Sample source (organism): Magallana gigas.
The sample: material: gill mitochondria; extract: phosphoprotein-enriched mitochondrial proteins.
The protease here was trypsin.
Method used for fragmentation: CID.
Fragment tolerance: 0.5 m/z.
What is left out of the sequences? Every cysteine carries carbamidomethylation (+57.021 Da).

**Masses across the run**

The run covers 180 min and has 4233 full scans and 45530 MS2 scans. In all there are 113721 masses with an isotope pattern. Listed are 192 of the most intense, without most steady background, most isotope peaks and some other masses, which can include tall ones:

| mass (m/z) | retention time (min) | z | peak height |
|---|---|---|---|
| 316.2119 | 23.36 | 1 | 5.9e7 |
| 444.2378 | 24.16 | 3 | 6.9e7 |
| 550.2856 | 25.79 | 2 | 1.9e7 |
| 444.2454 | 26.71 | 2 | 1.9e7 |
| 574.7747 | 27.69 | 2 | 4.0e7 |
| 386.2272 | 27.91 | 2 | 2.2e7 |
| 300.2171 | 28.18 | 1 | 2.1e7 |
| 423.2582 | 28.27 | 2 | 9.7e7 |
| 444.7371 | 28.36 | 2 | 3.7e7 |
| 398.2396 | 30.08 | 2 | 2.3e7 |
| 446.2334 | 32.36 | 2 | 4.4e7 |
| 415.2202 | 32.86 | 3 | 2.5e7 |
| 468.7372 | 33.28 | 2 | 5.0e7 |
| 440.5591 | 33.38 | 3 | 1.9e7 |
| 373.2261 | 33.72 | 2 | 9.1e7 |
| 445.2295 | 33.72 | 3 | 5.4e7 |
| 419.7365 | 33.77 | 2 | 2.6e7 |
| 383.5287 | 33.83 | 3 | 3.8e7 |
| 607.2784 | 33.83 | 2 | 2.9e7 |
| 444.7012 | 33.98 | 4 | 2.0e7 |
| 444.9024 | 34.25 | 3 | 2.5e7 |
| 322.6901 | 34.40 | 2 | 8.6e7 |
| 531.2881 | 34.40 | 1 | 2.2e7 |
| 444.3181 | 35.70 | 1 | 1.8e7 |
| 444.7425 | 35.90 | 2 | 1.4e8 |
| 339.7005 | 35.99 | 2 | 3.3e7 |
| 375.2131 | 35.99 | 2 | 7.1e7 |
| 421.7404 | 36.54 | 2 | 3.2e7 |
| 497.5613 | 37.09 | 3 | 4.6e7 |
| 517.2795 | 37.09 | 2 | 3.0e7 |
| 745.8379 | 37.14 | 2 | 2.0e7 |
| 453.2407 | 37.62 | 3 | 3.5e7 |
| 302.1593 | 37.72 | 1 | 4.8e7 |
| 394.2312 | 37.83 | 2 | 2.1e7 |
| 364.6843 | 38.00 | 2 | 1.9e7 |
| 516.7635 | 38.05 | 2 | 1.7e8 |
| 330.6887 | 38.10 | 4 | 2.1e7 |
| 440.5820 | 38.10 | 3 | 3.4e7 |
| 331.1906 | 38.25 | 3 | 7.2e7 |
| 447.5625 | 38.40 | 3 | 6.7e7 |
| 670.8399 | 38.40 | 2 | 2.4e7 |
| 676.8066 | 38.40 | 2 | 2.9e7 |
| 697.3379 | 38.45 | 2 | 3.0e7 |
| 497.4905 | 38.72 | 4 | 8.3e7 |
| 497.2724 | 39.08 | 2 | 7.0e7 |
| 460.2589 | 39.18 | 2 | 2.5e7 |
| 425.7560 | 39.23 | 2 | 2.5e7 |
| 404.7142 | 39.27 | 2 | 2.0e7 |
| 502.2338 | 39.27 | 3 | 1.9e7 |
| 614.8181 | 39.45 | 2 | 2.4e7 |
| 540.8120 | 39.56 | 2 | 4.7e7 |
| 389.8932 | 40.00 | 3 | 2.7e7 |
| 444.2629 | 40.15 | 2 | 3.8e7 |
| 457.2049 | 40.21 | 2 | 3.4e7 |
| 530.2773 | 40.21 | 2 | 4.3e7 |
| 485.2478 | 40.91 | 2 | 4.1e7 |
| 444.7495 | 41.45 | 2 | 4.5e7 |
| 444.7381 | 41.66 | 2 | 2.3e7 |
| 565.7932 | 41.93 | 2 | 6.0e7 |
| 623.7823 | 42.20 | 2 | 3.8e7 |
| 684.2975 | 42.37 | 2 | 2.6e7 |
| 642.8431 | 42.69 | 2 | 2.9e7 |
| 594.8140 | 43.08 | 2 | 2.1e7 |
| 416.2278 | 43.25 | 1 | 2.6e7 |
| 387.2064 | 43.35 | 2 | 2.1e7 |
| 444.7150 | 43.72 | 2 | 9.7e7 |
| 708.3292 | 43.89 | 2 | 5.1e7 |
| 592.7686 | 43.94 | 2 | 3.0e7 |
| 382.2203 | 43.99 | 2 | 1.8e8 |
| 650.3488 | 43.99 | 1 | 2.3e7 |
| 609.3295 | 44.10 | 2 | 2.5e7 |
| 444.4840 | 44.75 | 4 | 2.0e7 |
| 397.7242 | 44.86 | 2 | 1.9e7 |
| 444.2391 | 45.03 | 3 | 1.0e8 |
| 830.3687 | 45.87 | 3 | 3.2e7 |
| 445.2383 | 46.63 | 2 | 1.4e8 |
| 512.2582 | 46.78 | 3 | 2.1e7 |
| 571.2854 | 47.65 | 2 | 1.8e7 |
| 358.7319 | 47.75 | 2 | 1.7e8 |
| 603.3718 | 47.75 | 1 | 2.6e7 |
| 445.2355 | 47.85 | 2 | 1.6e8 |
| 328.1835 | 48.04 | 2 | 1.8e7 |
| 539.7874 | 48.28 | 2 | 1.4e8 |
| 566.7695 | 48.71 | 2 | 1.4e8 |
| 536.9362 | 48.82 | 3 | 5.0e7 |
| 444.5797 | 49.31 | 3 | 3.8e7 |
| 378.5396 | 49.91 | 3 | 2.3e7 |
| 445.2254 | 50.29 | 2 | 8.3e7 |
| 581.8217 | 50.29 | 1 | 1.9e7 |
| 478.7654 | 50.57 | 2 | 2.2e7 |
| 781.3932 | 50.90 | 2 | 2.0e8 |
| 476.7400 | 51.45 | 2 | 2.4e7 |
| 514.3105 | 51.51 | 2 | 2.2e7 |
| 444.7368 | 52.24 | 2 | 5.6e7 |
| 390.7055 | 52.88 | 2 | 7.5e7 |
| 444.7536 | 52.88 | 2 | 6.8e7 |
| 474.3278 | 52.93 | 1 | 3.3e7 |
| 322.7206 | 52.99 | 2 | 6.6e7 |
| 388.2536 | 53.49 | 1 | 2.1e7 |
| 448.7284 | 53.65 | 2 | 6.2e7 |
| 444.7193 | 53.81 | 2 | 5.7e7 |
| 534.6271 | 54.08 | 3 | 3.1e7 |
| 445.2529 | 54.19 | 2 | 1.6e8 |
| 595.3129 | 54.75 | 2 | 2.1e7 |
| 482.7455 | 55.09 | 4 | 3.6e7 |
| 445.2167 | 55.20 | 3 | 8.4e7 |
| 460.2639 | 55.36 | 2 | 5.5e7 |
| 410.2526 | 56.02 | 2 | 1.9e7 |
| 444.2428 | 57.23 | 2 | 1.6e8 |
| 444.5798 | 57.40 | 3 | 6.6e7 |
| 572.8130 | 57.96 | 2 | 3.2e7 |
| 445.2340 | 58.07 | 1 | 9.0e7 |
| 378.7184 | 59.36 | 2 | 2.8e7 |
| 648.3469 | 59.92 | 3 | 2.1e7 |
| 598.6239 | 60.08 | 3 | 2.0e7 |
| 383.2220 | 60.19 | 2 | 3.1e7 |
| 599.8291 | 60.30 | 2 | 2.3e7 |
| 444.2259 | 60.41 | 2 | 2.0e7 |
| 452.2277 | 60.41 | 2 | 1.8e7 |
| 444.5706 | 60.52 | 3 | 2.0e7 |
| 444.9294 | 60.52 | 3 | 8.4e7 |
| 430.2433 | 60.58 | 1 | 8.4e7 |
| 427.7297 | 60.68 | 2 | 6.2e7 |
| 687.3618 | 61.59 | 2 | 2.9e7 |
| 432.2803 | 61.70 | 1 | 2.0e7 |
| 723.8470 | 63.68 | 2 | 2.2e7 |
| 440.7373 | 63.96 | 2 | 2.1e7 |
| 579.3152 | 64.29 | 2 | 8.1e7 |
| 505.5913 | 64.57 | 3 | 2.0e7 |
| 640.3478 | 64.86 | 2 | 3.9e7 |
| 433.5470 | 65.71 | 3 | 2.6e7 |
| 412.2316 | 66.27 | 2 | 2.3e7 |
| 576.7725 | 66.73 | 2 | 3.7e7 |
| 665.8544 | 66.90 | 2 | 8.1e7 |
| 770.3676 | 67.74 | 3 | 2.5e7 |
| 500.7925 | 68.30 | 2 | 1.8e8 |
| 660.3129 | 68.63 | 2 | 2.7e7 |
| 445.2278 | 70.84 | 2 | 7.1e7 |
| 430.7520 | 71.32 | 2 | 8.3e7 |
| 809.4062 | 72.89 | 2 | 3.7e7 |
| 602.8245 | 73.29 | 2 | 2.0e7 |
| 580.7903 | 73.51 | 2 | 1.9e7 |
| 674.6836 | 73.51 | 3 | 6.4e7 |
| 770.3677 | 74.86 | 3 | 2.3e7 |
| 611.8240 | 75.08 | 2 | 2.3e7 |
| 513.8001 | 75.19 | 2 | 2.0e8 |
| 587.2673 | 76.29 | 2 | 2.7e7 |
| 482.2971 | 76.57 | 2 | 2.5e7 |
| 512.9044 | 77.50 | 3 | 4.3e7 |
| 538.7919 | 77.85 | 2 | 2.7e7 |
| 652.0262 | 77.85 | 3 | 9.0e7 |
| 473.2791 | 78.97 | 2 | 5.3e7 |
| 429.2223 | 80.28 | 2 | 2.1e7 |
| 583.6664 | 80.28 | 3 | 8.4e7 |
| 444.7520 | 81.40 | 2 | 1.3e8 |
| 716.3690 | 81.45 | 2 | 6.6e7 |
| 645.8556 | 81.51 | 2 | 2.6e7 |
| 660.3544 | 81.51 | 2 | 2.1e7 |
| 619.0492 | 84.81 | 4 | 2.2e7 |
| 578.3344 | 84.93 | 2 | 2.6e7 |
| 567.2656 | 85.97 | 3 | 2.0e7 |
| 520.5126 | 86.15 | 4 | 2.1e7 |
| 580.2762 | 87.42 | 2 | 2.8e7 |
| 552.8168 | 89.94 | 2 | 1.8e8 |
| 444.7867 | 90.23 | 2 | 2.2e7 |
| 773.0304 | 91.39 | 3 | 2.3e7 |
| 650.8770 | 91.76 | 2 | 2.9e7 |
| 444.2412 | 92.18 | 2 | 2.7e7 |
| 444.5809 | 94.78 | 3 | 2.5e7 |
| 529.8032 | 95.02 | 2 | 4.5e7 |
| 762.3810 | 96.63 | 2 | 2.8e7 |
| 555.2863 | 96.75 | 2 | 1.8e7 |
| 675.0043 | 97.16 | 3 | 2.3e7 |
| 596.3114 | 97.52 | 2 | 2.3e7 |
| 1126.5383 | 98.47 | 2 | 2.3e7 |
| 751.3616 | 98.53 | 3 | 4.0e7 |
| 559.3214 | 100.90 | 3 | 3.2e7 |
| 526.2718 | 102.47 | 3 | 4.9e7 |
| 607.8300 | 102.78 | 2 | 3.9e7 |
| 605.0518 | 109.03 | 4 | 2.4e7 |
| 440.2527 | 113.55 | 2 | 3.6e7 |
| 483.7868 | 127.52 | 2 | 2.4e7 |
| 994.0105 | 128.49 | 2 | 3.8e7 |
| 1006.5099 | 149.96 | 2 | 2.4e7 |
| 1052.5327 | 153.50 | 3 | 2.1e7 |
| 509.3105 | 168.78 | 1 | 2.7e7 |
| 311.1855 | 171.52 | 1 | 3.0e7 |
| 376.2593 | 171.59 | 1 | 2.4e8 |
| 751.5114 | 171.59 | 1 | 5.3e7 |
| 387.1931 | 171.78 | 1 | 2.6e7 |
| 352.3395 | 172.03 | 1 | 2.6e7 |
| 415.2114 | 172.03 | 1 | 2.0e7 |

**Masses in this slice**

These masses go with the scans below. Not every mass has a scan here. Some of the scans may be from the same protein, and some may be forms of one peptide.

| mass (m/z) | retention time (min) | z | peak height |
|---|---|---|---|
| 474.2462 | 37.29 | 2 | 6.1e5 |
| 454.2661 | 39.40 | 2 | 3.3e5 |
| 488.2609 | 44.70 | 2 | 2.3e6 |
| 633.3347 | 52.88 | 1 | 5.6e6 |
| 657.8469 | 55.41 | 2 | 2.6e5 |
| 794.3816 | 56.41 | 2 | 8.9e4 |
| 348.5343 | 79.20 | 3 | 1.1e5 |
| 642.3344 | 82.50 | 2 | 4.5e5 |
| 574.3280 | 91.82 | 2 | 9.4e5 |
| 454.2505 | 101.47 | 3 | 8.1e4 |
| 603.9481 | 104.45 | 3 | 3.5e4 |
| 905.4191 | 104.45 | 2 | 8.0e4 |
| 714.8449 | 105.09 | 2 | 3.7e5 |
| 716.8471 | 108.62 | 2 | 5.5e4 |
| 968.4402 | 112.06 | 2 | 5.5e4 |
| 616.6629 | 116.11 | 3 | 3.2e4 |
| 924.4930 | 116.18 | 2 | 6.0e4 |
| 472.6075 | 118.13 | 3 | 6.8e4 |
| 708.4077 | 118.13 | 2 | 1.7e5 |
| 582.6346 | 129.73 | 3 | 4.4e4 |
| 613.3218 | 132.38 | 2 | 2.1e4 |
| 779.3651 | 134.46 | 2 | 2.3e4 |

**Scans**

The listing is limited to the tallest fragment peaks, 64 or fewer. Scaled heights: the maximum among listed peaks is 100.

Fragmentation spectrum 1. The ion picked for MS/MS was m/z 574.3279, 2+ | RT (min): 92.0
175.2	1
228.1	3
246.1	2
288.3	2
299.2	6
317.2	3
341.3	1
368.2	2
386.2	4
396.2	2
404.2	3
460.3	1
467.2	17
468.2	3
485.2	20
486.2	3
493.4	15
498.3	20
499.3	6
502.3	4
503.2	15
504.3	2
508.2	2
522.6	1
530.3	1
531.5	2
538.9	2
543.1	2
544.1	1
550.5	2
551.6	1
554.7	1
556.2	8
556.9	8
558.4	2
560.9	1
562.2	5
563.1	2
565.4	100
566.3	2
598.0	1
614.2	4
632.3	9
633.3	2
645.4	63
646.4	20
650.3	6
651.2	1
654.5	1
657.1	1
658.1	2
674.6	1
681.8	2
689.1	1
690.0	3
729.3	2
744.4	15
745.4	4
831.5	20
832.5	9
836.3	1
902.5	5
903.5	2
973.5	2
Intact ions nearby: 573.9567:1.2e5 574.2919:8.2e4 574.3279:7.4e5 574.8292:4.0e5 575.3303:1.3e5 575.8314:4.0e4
Best hit: SGTASVFPILR (0.99)
Source protein: Allene oxide synthase-lipoxygenase protein (CGI_10005273, K1QGU5, Magallana gigas)
Explained peaks: 498.3 y4, 645.4 y5, 744.4 y6, 831.5 y7, 902.5 y8, 502.3 y9++, 317.2 b4, 404.2 b5, 503.2 b6, 650.3 b7, 973.5 b10, 493.4 y9-H2O++, 228.1 b3-H2O, 299.2 b4-H2O, 386.2 b5-H2O, 485.2 b6-H2O, 632.3 b7-H2O, 565.4 p-H2O++, 499.3 y4 isotope, 504.3 b6 isotope, 633.3 b7-H2O isotope, 646.4 y5 isotope, 651.2 b7 isotope, 745.4 y6 isotope, 832.5 y7 isotope, 903.5 y8 isotope

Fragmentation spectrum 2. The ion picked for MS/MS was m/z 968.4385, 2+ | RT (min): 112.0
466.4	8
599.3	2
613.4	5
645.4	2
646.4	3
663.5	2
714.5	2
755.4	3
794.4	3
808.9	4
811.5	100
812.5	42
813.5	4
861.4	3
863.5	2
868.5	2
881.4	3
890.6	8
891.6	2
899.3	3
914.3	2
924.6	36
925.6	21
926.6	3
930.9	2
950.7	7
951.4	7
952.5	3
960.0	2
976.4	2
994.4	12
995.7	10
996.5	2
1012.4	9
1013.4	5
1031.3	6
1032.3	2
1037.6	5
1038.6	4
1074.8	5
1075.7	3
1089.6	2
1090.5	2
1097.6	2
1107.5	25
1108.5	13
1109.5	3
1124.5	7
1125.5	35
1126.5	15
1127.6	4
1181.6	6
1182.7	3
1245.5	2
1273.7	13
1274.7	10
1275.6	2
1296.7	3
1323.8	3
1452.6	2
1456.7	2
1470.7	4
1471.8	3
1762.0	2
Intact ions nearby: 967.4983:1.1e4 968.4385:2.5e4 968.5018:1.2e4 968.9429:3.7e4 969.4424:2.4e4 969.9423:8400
Best hit: GVYCCDGSILPTFYQR (0.99)
Source protein: Allene oxide synthase-lipoxygenase protein (CGI_10005273, K1QGU5, Magallana gigas)
Explained peaks: 466.4 y3, 613.4 y4, 714.5 y5, 811.5 y6, 924.6 y7, 1037.6 y8, 1181.6 y10, 1296.7 y11, 1456.7 y12, 808.9 y13++, 890.6 y14++, 755.4 b6, 899.3 b8, 1012.4 b9, 1125.5 b10, 1470.7 b13, 994.4 b9-H2O, 1107.5 b10-H2O, 1452.6 b13-H2O, 1097.6 a10, 812.5 y6 isotope, 925.6 y7 isotope, 1013.4 b9 isotope, 1038.6 y8 isotope, 1108.5 b10-H2O isotope, 1126.5 b10 isotope, 1182.7 y10 isotope, 1471.8 b13 isotope

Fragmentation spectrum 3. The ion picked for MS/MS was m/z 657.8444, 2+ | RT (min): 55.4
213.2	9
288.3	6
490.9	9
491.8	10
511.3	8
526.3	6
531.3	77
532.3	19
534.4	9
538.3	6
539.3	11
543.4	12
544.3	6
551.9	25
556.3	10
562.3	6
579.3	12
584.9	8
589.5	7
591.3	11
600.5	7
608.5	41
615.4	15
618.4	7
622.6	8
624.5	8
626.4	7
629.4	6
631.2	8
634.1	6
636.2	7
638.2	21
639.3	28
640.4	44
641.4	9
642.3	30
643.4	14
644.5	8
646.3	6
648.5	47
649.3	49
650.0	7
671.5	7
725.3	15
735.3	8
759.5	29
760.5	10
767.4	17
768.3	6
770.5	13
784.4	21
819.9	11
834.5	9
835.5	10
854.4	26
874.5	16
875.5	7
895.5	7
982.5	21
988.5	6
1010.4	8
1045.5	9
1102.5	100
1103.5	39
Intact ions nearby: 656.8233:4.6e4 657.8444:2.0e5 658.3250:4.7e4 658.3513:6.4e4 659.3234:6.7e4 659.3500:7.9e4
Best hit: VLGGNDVEPSSLK (0.90)
Source protein: Cytochrome P450 20A1 (A0A8W8ME99, Magallana gigas)
Explained peaks: 531.3 y5, 759.5 y7, 874.5 y8, 988.5 y9, 1045.5 y10, 1102.5 y11, 551.9 y11++, 608.5 y12++, 213.2 b2, 556.3 b6, 784.4 b8, 538.3 b6-H2O, 539.3 b6-NH3, 767.4 b8-NH3, 649.3 p-H2O++, 532.3 y5 isotope, 760.5 y7 isotope, 768.3 b8-NH3 isotope, 875.5 y8 isotope, 1103.5 y11 isotope

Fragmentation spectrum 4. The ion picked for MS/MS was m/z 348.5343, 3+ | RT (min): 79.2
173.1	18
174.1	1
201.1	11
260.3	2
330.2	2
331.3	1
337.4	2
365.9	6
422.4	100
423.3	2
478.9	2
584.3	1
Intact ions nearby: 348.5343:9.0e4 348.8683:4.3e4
Best hit: SLLGHFELK (0.99)
Source protein: Chloride channel CLIC-like protein 1 (A0A8W8K3R4, Magallana gigas)
Explained peaks: 365.9 y6++, 422.4 y7++, 478.9 y8++, 201.1 b2, 173.1 a2

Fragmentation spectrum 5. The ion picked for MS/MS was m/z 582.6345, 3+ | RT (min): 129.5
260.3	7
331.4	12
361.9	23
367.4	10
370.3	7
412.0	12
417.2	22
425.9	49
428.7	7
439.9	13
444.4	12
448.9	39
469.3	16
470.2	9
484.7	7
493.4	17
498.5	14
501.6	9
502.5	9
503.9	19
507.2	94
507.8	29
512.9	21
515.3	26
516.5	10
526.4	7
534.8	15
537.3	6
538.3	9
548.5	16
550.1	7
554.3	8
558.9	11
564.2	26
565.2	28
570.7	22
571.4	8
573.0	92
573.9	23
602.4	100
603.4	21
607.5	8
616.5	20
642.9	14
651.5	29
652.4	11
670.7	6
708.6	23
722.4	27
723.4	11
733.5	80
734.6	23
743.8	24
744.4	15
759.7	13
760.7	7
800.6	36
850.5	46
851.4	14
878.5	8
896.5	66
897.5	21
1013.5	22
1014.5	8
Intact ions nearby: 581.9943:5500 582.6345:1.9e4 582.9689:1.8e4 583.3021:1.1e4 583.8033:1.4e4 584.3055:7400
Best hit: DDHVALAQYMSALALK (0.99)
Source protein: Cytochrome P450 20A1 (A0A8W8ME99, Magallana gigas)
Explained peaks: 260.3 y2, 331.4 y3, 444.4 y4, 515.3 y5, 602.4 y6, 733.5 y7, 367.4 y7++, 896.5 y8, 448.9 y8++, 512.9 y9++, 548.5 y10++, 538.3 b5, 722.4 b7, 361.9 b7++, 850.5 b8, 425.9 b8++, 1013.5 b9, 507.2 b9++, 573.0 b10++, 616.5 b11++, 708.6 b13++, 743.8 b14++, 800.6 b15++, 878.5 y8-H2O, 607.5 b11-H2O++, 642.9 b12-H2O++, 516.5 y5 isotope, 603.4 y6 isotope, 723.4 b7 isotope, 734.6 y7 isotope, 851.4 b8 isotope, 897.5 y8 isotope, 1014.5 b9 isotope

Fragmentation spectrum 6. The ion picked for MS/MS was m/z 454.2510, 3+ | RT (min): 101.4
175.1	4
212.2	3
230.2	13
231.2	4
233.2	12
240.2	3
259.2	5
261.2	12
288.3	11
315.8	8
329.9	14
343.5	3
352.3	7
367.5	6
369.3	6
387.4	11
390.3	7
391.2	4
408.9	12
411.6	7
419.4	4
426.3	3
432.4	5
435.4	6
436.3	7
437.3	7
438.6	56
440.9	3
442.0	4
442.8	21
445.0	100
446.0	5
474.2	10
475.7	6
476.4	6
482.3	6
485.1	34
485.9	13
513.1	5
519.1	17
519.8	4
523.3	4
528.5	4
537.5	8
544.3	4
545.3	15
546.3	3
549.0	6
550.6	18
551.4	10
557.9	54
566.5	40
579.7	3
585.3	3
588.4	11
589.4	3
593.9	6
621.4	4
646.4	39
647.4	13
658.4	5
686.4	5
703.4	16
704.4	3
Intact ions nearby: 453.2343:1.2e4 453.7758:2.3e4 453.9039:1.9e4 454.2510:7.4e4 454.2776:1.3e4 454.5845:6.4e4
Best hit: TKPAFLDNWLR (0.99)
Source protein: Allene oxide synthase-lipoxygenase protein (CGI_10005273, K1QGU5, Magallana gigas)
Explained peaks: 175.1 y1, 288.3 y2, 474.2 y3, 588.4 y4, 703.4 y5, 352.3 y5++, 408.9 y6++, 482.3 y7++, 566.5 y9++, 230.2 b2, 545.3 b5, 658.4 b6, 329.9 b6++, 387.4 b7++, 537.5 b9++, 212.2 b2-H2O, 546.3 b5 isotope, 589.4 y4 isotope, 704.4 y5 isotope

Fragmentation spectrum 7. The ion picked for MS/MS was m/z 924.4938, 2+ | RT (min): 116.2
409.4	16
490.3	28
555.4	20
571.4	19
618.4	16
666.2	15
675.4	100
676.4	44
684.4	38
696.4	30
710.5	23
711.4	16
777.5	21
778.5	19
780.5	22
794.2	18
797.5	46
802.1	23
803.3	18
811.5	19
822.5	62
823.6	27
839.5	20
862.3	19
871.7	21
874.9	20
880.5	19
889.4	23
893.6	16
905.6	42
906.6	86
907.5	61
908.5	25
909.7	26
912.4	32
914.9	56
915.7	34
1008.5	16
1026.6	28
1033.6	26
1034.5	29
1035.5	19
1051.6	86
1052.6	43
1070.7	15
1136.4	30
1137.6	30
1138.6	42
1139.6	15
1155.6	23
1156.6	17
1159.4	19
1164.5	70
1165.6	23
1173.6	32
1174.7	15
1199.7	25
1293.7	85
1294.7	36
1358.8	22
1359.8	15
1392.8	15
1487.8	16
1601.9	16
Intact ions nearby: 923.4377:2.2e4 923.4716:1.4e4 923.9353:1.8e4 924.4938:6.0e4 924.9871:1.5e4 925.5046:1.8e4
Best hit: IINDVEIQTFGQELTK (0.85) / ILNDVEIQTFGQELTK (0.15)
Source protein: Allene oxide synthase-lipoxygenase protein (CGI_10005273, K1QGU5, Magallana gigas)
Explained peaks for the leading candidate: 490.3 y4, 618.4 y5, 675.4 y6, 822.5 y7, 1051.6 y9, 1164.5 y10, 1293.7 y11, 1392.8 y12, 811.5 y14++, 555.4 b5, 684.4 b6, 797.5 b7, 1026.6 b9, 1173.6 b10, 1358.8 b12, 1487.8 b13, 1034.5 y9-NH3, 780.5 b7-NH3, 1008.5 b9-H2O, 1155.6 b10-H2O, 676.4 y6 isotope, 823.6 y7 isotope, 1035.5 y9-NH3 isotope, 1052.6 y9 isotope, 1165.6 y10 isotope, 1174.7 b10 isotope, 1294.7 y11 isotope, 1359.8 b12 isotope

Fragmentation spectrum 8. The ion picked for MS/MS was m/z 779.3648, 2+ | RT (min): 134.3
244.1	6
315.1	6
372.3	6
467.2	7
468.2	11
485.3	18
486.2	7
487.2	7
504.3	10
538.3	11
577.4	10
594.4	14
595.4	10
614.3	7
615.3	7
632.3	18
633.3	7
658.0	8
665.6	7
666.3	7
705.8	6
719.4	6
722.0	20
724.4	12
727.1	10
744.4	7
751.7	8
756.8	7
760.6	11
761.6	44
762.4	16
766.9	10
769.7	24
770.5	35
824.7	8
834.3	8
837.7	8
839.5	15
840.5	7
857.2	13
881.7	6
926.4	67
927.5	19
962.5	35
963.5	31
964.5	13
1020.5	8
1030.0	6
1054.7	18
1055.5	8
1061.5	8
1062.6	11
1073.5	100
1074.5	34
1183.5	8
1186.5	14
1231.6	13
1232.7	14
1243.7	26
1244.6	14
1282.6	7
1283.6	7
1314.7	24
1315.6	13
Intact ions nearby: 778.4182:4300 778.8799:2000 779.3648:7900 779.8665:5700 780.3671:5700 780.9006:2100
Best hit: DQAGLFSDWYVEK (0.99)
Source protein: Allene oxide synthase-lipoxygenase protein (CGI_10005273, K1QGU5, Magallana gigas)
Explained peaks: 538.3 y4, 724.4 y5, 839.5 y6, 926.4 y7, 1073.5 y8, 1186.5 y9, 1243.7 y10, 1314.7 y11, 658.0 y11++, 722.0 y12++, 244.1 b2, 315.1 b3, 372.3 b4, 485.3 b5, 632.3 b6, 719.4 b7, 834.3 b8, 1020.5 b9, 1183.5 b10, 1282.6 b11, 467.2 b5-H2O, 468.2 b5-NH3, 614.3 b6-H2O, 615.3 b6-NH3, 770.5 p-H2O++, 486.2 b5 isotope, 633.3 b6 isotope, 840.5 y6 isotope, 927.5 y7 isotope, 1074.5 y8 isotope, 1244.6 y10 isotope, 1283.6 b11 isotope, 1315.6 y11 isotope

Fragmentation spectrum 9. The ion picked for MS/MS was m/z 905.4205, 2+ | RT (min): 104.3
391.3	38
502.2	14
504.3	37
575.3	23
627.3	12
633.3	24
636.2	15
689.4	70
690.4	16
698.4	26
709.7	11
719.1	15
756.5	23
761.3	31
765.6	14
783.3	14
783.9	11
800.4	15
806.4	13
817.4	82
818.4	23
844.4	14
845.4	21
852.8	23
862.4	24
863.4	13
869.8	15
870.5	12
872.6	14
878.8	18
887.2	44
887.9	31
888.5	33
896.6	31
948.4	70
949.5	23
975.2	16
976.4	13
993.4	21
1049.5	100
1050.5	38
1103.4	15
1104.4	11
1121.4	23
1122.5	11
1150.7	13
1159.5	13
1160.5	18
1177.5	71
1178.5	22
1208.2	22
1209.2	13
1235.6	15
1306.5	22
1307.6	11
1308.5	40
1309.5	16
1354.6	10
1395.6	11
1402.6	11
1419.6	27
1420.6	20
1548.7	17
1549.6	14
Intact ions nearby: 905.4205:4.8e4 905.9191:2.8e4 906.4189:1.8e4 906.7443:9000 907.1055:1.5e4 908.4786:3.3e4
Best hit: LMEQMQTMQNALESR (0.99)
Source protein: Chloride channel CLIC-like protein 1 (A0A8W8K3R4, Magallana gigas)
Explained peaks: 391.3 y3, 504.3 y4, 575.3 y5, 689.4 y6, 817.4 y7, 948.4 y8, 1049.5 y9, 1177.5 y10, 1308.5 y11, 719.1 y12++, 783.3 y13++, 502.2 b4, 633.3 b5, 761.3 b6, 862.4 b7, 993.4 b8, 1121.4 b9, 1235.6 b10, 1306.5 b11, 1419.6 b12, 1548.7 b13, 1159.5 y10-H2O, 1160.5 y10-NH3, 844.4 b7-H2O, 845.4 b7-NH3, 1103.4 b9-H2O, 1402.6 b12-NH3, 896.6 p-H2O++, 690.4 y6 isotope, 818.4 y7 isotope, 863.4 b7 isotope, 949.5 y8 isotope, 1050.5 y9 isotope, 1122.5 b9 isotope, 1178.5 y10 isotope, 1307.6 b11 isotope, 1309.5 y11 isotope, 1420.6 b12 isotope, 1549.6 b13 isotope

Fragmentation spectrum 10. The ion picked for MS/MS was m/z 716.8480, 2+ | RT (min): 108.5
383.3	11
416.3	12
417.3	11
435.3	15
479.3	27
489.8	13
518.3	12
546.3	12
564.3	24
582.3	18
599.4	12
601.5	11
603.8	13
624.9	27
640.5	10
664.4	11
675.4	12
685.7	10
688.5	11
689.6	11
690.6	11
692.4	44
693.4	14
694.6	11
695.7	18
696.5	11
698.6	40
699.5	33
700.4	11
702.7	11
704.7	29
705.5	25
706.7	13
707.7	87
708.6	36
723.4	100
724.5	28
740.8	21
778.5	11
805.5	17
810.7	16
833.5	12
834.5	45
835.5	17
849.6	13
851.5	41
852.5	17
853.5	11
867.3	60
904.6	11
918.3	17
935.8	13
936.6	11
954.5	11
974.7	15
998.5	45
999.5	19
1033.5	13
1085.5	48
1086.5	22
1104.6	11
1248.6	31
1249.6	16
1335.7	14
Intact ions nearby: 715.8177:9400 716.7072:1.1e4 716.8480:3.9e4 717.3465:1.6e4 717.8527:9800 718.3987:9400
Best hit: PSYSFQPFGFAGK (0.99)
Source protein: Cytochrome P450 20A1 (A0A8W8ME99, Magallana gigas)
Explained peaks: 479.3 y5, 723.4 y7, 851.5 y8, 998.5 y9, 1085.5 y10, 1248.6 y11, 624.9 y11++, 1335.7 y12, 435.3 b4, 582.3 b5, 954.5 b8, 834.5 y8-NH3, 564.3 b5-H2O, 692.4 b6-H2O, 707.7 p-H2O++, 693.4 b6-H2O isotope, 724.5 y7 isotope, 835.5 y8-NH3 isotope, 852.5 y8 isotope, 999.5 y9 isotope, 1086.5 y10 isotope, 1249.6 y11 isotope

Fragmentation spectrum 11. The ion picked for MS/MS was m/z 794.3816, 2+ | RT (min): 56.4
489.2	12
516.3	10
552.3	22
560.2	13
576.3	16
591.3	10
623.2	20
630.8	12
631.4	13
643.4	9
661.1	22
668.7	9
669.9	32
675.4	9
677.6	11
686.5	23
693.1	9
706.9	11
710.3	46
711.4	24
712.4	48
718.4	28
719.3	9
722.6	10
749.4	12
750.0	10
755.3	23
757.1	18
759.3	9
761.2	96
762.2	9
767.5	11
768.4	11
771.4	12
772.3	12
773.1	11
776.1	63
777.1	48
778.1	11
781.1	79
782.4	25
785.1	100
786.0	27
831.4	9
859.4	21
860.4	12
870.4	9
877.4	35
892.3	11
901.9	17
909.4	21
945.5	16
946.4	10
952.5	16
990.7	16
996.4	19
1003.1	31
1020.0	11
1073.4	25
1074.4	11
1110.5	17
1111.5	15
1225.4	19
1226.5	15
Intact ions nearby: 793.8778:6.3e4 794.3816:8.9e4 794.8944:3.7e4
Best hit: FTIDNSQASANQYK as its M+1 isotope (0.90)
Source protein: GH3 domain-containing protein (CGI_10009220, K1QCJ4, Magallana gigas)
Explained peaks: 552.3 y4, 623.2 y5, 710.3 y6, 909.4 y8, 996.4 y9, 1110.5 y10, 1225.4 y11, 669.9 y12++, 591.3 b5, 877.4 b8, 892.3 y8-NH3, 859.4 b8-H2O, 785.1 p-H2O++, 711.4 y6 isotope, 1111.5 y10 isotope, 1226.5 y11 isotope

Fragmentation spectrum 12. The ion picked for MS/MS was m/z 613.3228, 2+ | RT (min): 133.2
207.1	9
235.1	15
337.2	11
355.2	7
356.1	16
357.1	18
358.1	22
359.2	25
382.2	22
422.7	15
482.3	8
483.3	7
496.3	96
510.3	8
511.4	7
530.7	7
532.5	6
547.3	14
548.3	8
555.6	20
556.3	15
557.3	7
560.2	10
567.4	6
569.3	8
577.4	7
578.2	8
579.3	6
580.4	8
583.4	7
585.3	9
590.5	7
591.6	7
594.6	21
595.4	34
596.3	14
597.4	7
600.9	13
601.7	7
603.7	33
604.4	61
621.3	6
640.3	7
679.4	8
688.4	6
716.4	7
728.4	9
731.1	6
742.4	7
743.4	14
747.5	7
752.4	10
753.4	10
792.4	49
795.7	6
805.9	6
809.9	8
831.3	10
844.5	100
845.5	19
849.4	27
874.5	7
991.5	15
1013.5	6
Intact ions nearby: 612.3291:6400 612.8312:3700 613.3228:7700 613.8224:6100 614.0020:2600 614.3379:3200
Best hit: none found

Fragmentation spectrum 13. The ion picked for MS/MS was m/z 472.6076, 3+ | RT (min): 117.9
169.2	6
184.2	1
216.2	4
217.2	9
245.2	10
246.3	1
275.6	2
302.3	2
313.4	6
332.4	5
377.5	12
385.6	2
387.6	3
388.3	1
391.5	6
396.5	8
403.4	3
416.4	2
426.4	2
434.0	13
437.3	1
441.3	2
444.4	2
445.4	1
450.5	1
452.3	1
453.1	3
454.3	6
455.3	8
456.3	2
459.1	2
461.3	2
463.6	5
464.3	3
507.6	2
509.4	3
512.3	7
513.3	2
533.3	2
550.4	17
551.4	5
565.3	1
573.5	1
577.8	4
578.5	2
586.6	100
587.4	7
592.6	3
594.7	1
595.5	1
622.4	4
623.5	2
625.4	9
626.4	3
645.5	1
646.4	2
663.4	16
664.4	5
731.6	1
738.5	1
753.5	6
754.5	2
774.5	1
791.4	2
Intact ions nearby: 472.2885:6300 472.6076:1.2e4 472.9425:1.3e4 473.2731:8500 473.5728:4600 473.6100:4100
Best hit: LMPVAIQLFQQK (0.99)
Source protein: Allene oxide synthase-lipoxygenase protein (CGI_10005273, K1QGU5, Magallana gigas)
Explained peaks: 403.4 y3, 550.4 y4, 663.4 y5, 396.5 y6++, 586.6 y10++, 245.2 b2, 512.3 b5, 625.4 b6, 313.4 b6++, 753.5 b7, 377.5 b7++, 434.0 b8++, 217.2 a2, 513.3 b5 isotope, 551.4 y4 isotope, 664.4 y5 isotope, 754.5 b7 isotope

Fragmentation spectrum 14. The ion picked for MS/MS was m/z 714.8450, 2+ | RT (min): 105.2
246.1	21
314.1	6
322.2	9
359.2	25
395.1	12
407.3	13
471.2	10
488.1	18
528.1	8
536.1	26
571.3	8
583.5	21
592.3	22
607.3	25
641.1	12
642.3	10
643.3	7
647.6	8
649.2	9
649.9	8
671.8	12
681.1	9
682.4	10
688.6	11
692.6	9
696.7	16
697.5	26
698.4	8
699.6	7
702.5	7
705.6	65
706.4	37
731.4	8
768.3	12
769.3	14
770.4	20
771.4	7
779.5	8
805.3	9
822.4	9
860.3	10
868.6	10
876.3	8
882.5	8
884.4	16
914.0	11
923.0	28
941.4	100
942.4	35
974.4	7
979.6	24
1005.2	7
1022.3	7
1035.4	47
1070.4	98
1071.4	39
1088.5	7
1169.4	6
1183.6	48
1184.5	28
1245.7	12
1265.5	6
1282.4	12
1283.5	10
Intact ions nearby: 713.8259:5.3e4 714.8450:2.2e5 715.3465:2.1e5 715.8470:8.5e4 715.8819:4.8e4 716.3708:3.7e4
Best hit: MNIEGNYAEFLK (0.99)
Source protein: a variant or close relative of Allene oxide synthase-lipoxygenase protein (CGI_10005273, K1QGU5, Magallana gigas)
Explained peaks: 407.3 y3, 607.3 y5, 770.4 y6, 884.4 y7, 941.4 y8, 1070.4 y9, 1183.6 y10, 592.3 y10++, 649.2 y11++, 246.1 b2, 359.2 b3, 488.1 b4, 822.4 b7, 1022.3 b9, 1169.4 b10, 1282.4 b11, 471.2 b4-NH3, 528.1 b5-NH3, 805.3 b7-NH3, 876.3 b8-NH3, 1005.2 b9-NH3, 1265.5 b11-NH3, 705.6 p-H2O++, 771.4 y6 isotope, 942.4 y8 isotope, 1071.4 y9 isotope, 1184.5 y10 isotope, 1283.5 b11 isotope

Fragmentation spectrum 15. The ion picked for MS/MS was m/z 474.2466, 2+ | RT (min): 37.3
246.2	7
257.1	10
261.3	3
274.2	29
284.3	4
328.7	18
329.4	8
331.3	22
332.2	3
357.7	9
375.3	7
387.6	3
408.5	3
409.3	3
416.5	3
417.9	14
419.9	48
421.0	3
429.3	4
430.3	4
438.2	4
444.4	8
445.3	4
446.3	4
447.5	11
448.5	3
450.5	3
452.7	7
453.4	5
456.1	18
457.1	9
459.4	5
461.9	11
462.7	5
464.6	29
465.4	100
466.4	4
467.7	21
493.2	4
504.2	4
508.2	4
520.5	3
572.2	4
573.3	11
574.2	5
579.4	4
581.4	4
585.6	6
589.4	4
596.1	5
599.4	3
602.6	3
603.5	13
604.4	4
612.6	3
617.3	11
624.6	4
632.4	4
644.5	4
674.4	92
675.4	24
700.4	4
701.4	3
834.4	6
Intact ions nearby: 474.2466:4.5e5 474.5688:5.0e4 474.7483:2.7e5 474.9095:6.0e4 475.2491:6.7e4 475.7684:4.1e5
Best hit: LCTEIPSK (0.80)
Source protein: Allene oxide synthase-lipoxygenase protein (CGI_10005273, K1QGU5, Magallana gigas), if the peptide is right
Explained peaks: 331.3 y3, 444.4 y4, 573.3 y5, 674.4 y6, 834.4 y7, 417.9 y7++, 274.2 b2, 375.3 b3, 504.2 b4, 617.3 b5, 328.7 y6-H2O++, 257.1 b2-NH3, 599.4 b5-H2O, 246.2 a2, 465.4 p-H2O++, 574.2 y5 isotope, 675.4 y6 isotope

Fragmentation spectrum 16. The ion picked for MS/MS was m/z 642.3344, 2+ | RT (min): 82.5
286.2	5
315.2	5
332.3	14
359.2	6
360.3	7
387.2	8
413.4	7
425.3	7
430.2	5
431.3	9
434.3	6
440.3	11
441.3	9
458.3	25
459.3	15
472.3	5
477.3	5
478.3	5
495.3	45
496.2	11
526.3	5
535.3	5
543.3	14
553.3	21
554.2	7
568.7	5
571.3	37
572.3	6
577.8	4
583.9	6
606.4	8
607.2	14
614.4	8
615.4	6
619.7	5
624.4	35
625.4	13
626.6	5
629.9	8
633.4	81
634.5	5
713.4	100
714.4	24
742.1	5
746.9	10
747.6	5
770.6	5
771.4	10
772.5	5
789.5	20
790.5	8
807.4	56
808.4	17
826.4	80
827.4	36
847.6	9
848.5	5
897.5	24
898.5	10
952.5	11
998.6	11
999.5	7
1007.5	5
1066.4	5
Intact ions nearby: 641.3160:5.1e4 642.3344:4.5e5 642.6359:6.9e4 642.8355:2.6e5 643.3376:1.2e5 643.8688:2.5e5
Best hit: VGETALAFYNAK (0.99)
Source protein: Cytochrome c oxidase assembly protein COX11, mitochondrial (A0A8W8NXF3, Magallana gigas)
Explained peaks: 332.3 y3, 495.3 y4, 713.4 y6, 826.4 y7, 897.5 y8, 998.6 y9, 286.2 b3, 387.2 b4, 458.3 b5, 571.3 b6, 789.5 b8, 952.5 b9, 1066.4 b10, 315.2 y3-NH3, 477.3 y4-H2O, 478.3 y4-NH3, 440.3 b5-H2O, 553.3 b6-H2O, 771.4 b8-H2O, 359.2 a4, 430.2 a5, 543.3 a6, 614.4 a7, 624.4 y5-H2O or b7-H2O, 633.4 p-H2O++, 496.2 y4 isotope, 554.2 b6-H2O isotope, 572.3 b6 isotope, 714.4 y6 isotope, 772.5 b8-H2O isotope, 790.5 b8 isotope, 827.4 y7 isotope, 898.5 y8 isotope, 999.5 y9 isotope

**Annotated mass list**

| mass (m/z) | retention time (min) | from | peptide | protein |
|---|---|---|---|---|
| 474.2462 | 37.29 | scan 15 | LCTEIPSK (uncertain) | Allene oxide synthase-lipoxygenase protein (K1QGU5), if the peptide is right |
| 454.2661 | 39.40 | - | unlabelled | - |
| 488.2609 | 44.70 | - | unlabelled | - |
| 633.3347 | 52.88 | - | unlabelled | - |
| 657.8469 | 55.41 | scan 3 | VLGGNDVEPSSLK | Cytochrome P450 20A1 (A0A8W8ME99) |
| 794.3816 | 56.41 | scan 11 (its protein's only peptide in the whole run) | FTIDNSQASANQYK as its M+1 isotope | GH3 domain-containing protein (K1QCJ4) (rests on one peptide) |
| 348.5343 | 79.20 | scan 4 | SLLGHFELK | Chloride channel CLIC-like protein 1 (A0A8W8K3R4) |
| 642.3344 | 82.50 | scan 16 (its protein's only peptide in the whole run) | VGETALAFYNAK | Cytochrome c oxidase assembly protein COX11, mitochondrial (A0A8W8NXF3) (rests on one peptide) |
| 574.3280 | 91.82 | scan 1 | SGTASVFPILR | Allene oxide synthase-lipoxygenase protein (K1QGU5) |
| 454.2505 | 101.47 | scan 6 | TKPAFLDNWLR | Allene oxide synthase-lipoxygenase protein (K1QGU5) |
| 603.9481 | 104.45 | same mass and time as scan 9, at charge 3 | LMEQMQTMQNALESR | Chloride channel CLIC-like protein 1 (A0A8W8K3R4) |
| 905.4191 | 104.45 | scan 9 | LMEQMQTMQNALESR | Chloride channel CLIC-like protein 1 (A0A8W8K3R4) |
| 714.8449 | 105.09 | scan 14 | MNIEGNYAEFLK | a variant or close relative of Allene oxide synthase-lipoxygenase protein (K1QGU5) |
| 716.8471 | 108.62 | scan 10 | PSYSFQPFGFAGK | Cytochrome P450 20A1 (A0A8W8ME99) |
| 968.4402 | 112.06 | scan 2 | GVYCCDGSILPTFYQR | Allene oxide synthase-lipoxygenase protein (K1QGU5) |
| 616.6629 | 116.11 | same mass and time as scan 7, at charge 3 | IINDVEIQTFGQELTK | Allene oxide synthase-lipoxygenase protein (K1QGU5) |
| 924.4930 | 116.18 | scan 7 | IINDVEIQTFGQELTK | Allene oxide synthase-lipoxygenase protein (K1QGU5) |
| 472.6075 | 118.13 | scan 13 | LMPVAIQLFQQK | Allene oxide synthase-lipoxygenase protein (K1QGU5) |
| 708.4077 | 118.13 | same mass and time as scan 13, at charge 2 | LMPVAIQLFQQK | Allene oxide synthase-lipoxygenase protein (K1QGU5) |
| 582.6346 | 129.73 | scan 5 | DDHVALAQYMSALALK | Cytochrome P450 20A1 (A0A8W8ME99) |
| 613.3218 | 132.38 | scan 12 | unlabelled | - |
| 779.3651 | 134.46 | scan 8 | DQAGLFSDWYVEK | Allene oxide synthase-lipoxygenase protein (K1QGU5) |

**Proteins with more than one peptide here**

- Scans 1, 2, 6, 7, 8, 13 and 14: 7 peptides of Allene oxide synthase-lipoxygenase protein (CGI_10005273, K1QGU5, Magallana gigas) or of its close relatives. Scan 15 may belong here too.
- Scans 3, 5 and 10: 3 peptides of Cytochrome P450 20A1 (A0A8W8ME99, Magallana gigas). These scans cover residues 161-176, 313-325 and 402-414 of its 469 residues.
- Scans 4 and 9: 2 peptides of Chloride channel CLIC-like protein 1 (A0A8W8K3R4, Magallana gigas). These scans cover residues 109-117 and 403-417 of its 564 residues.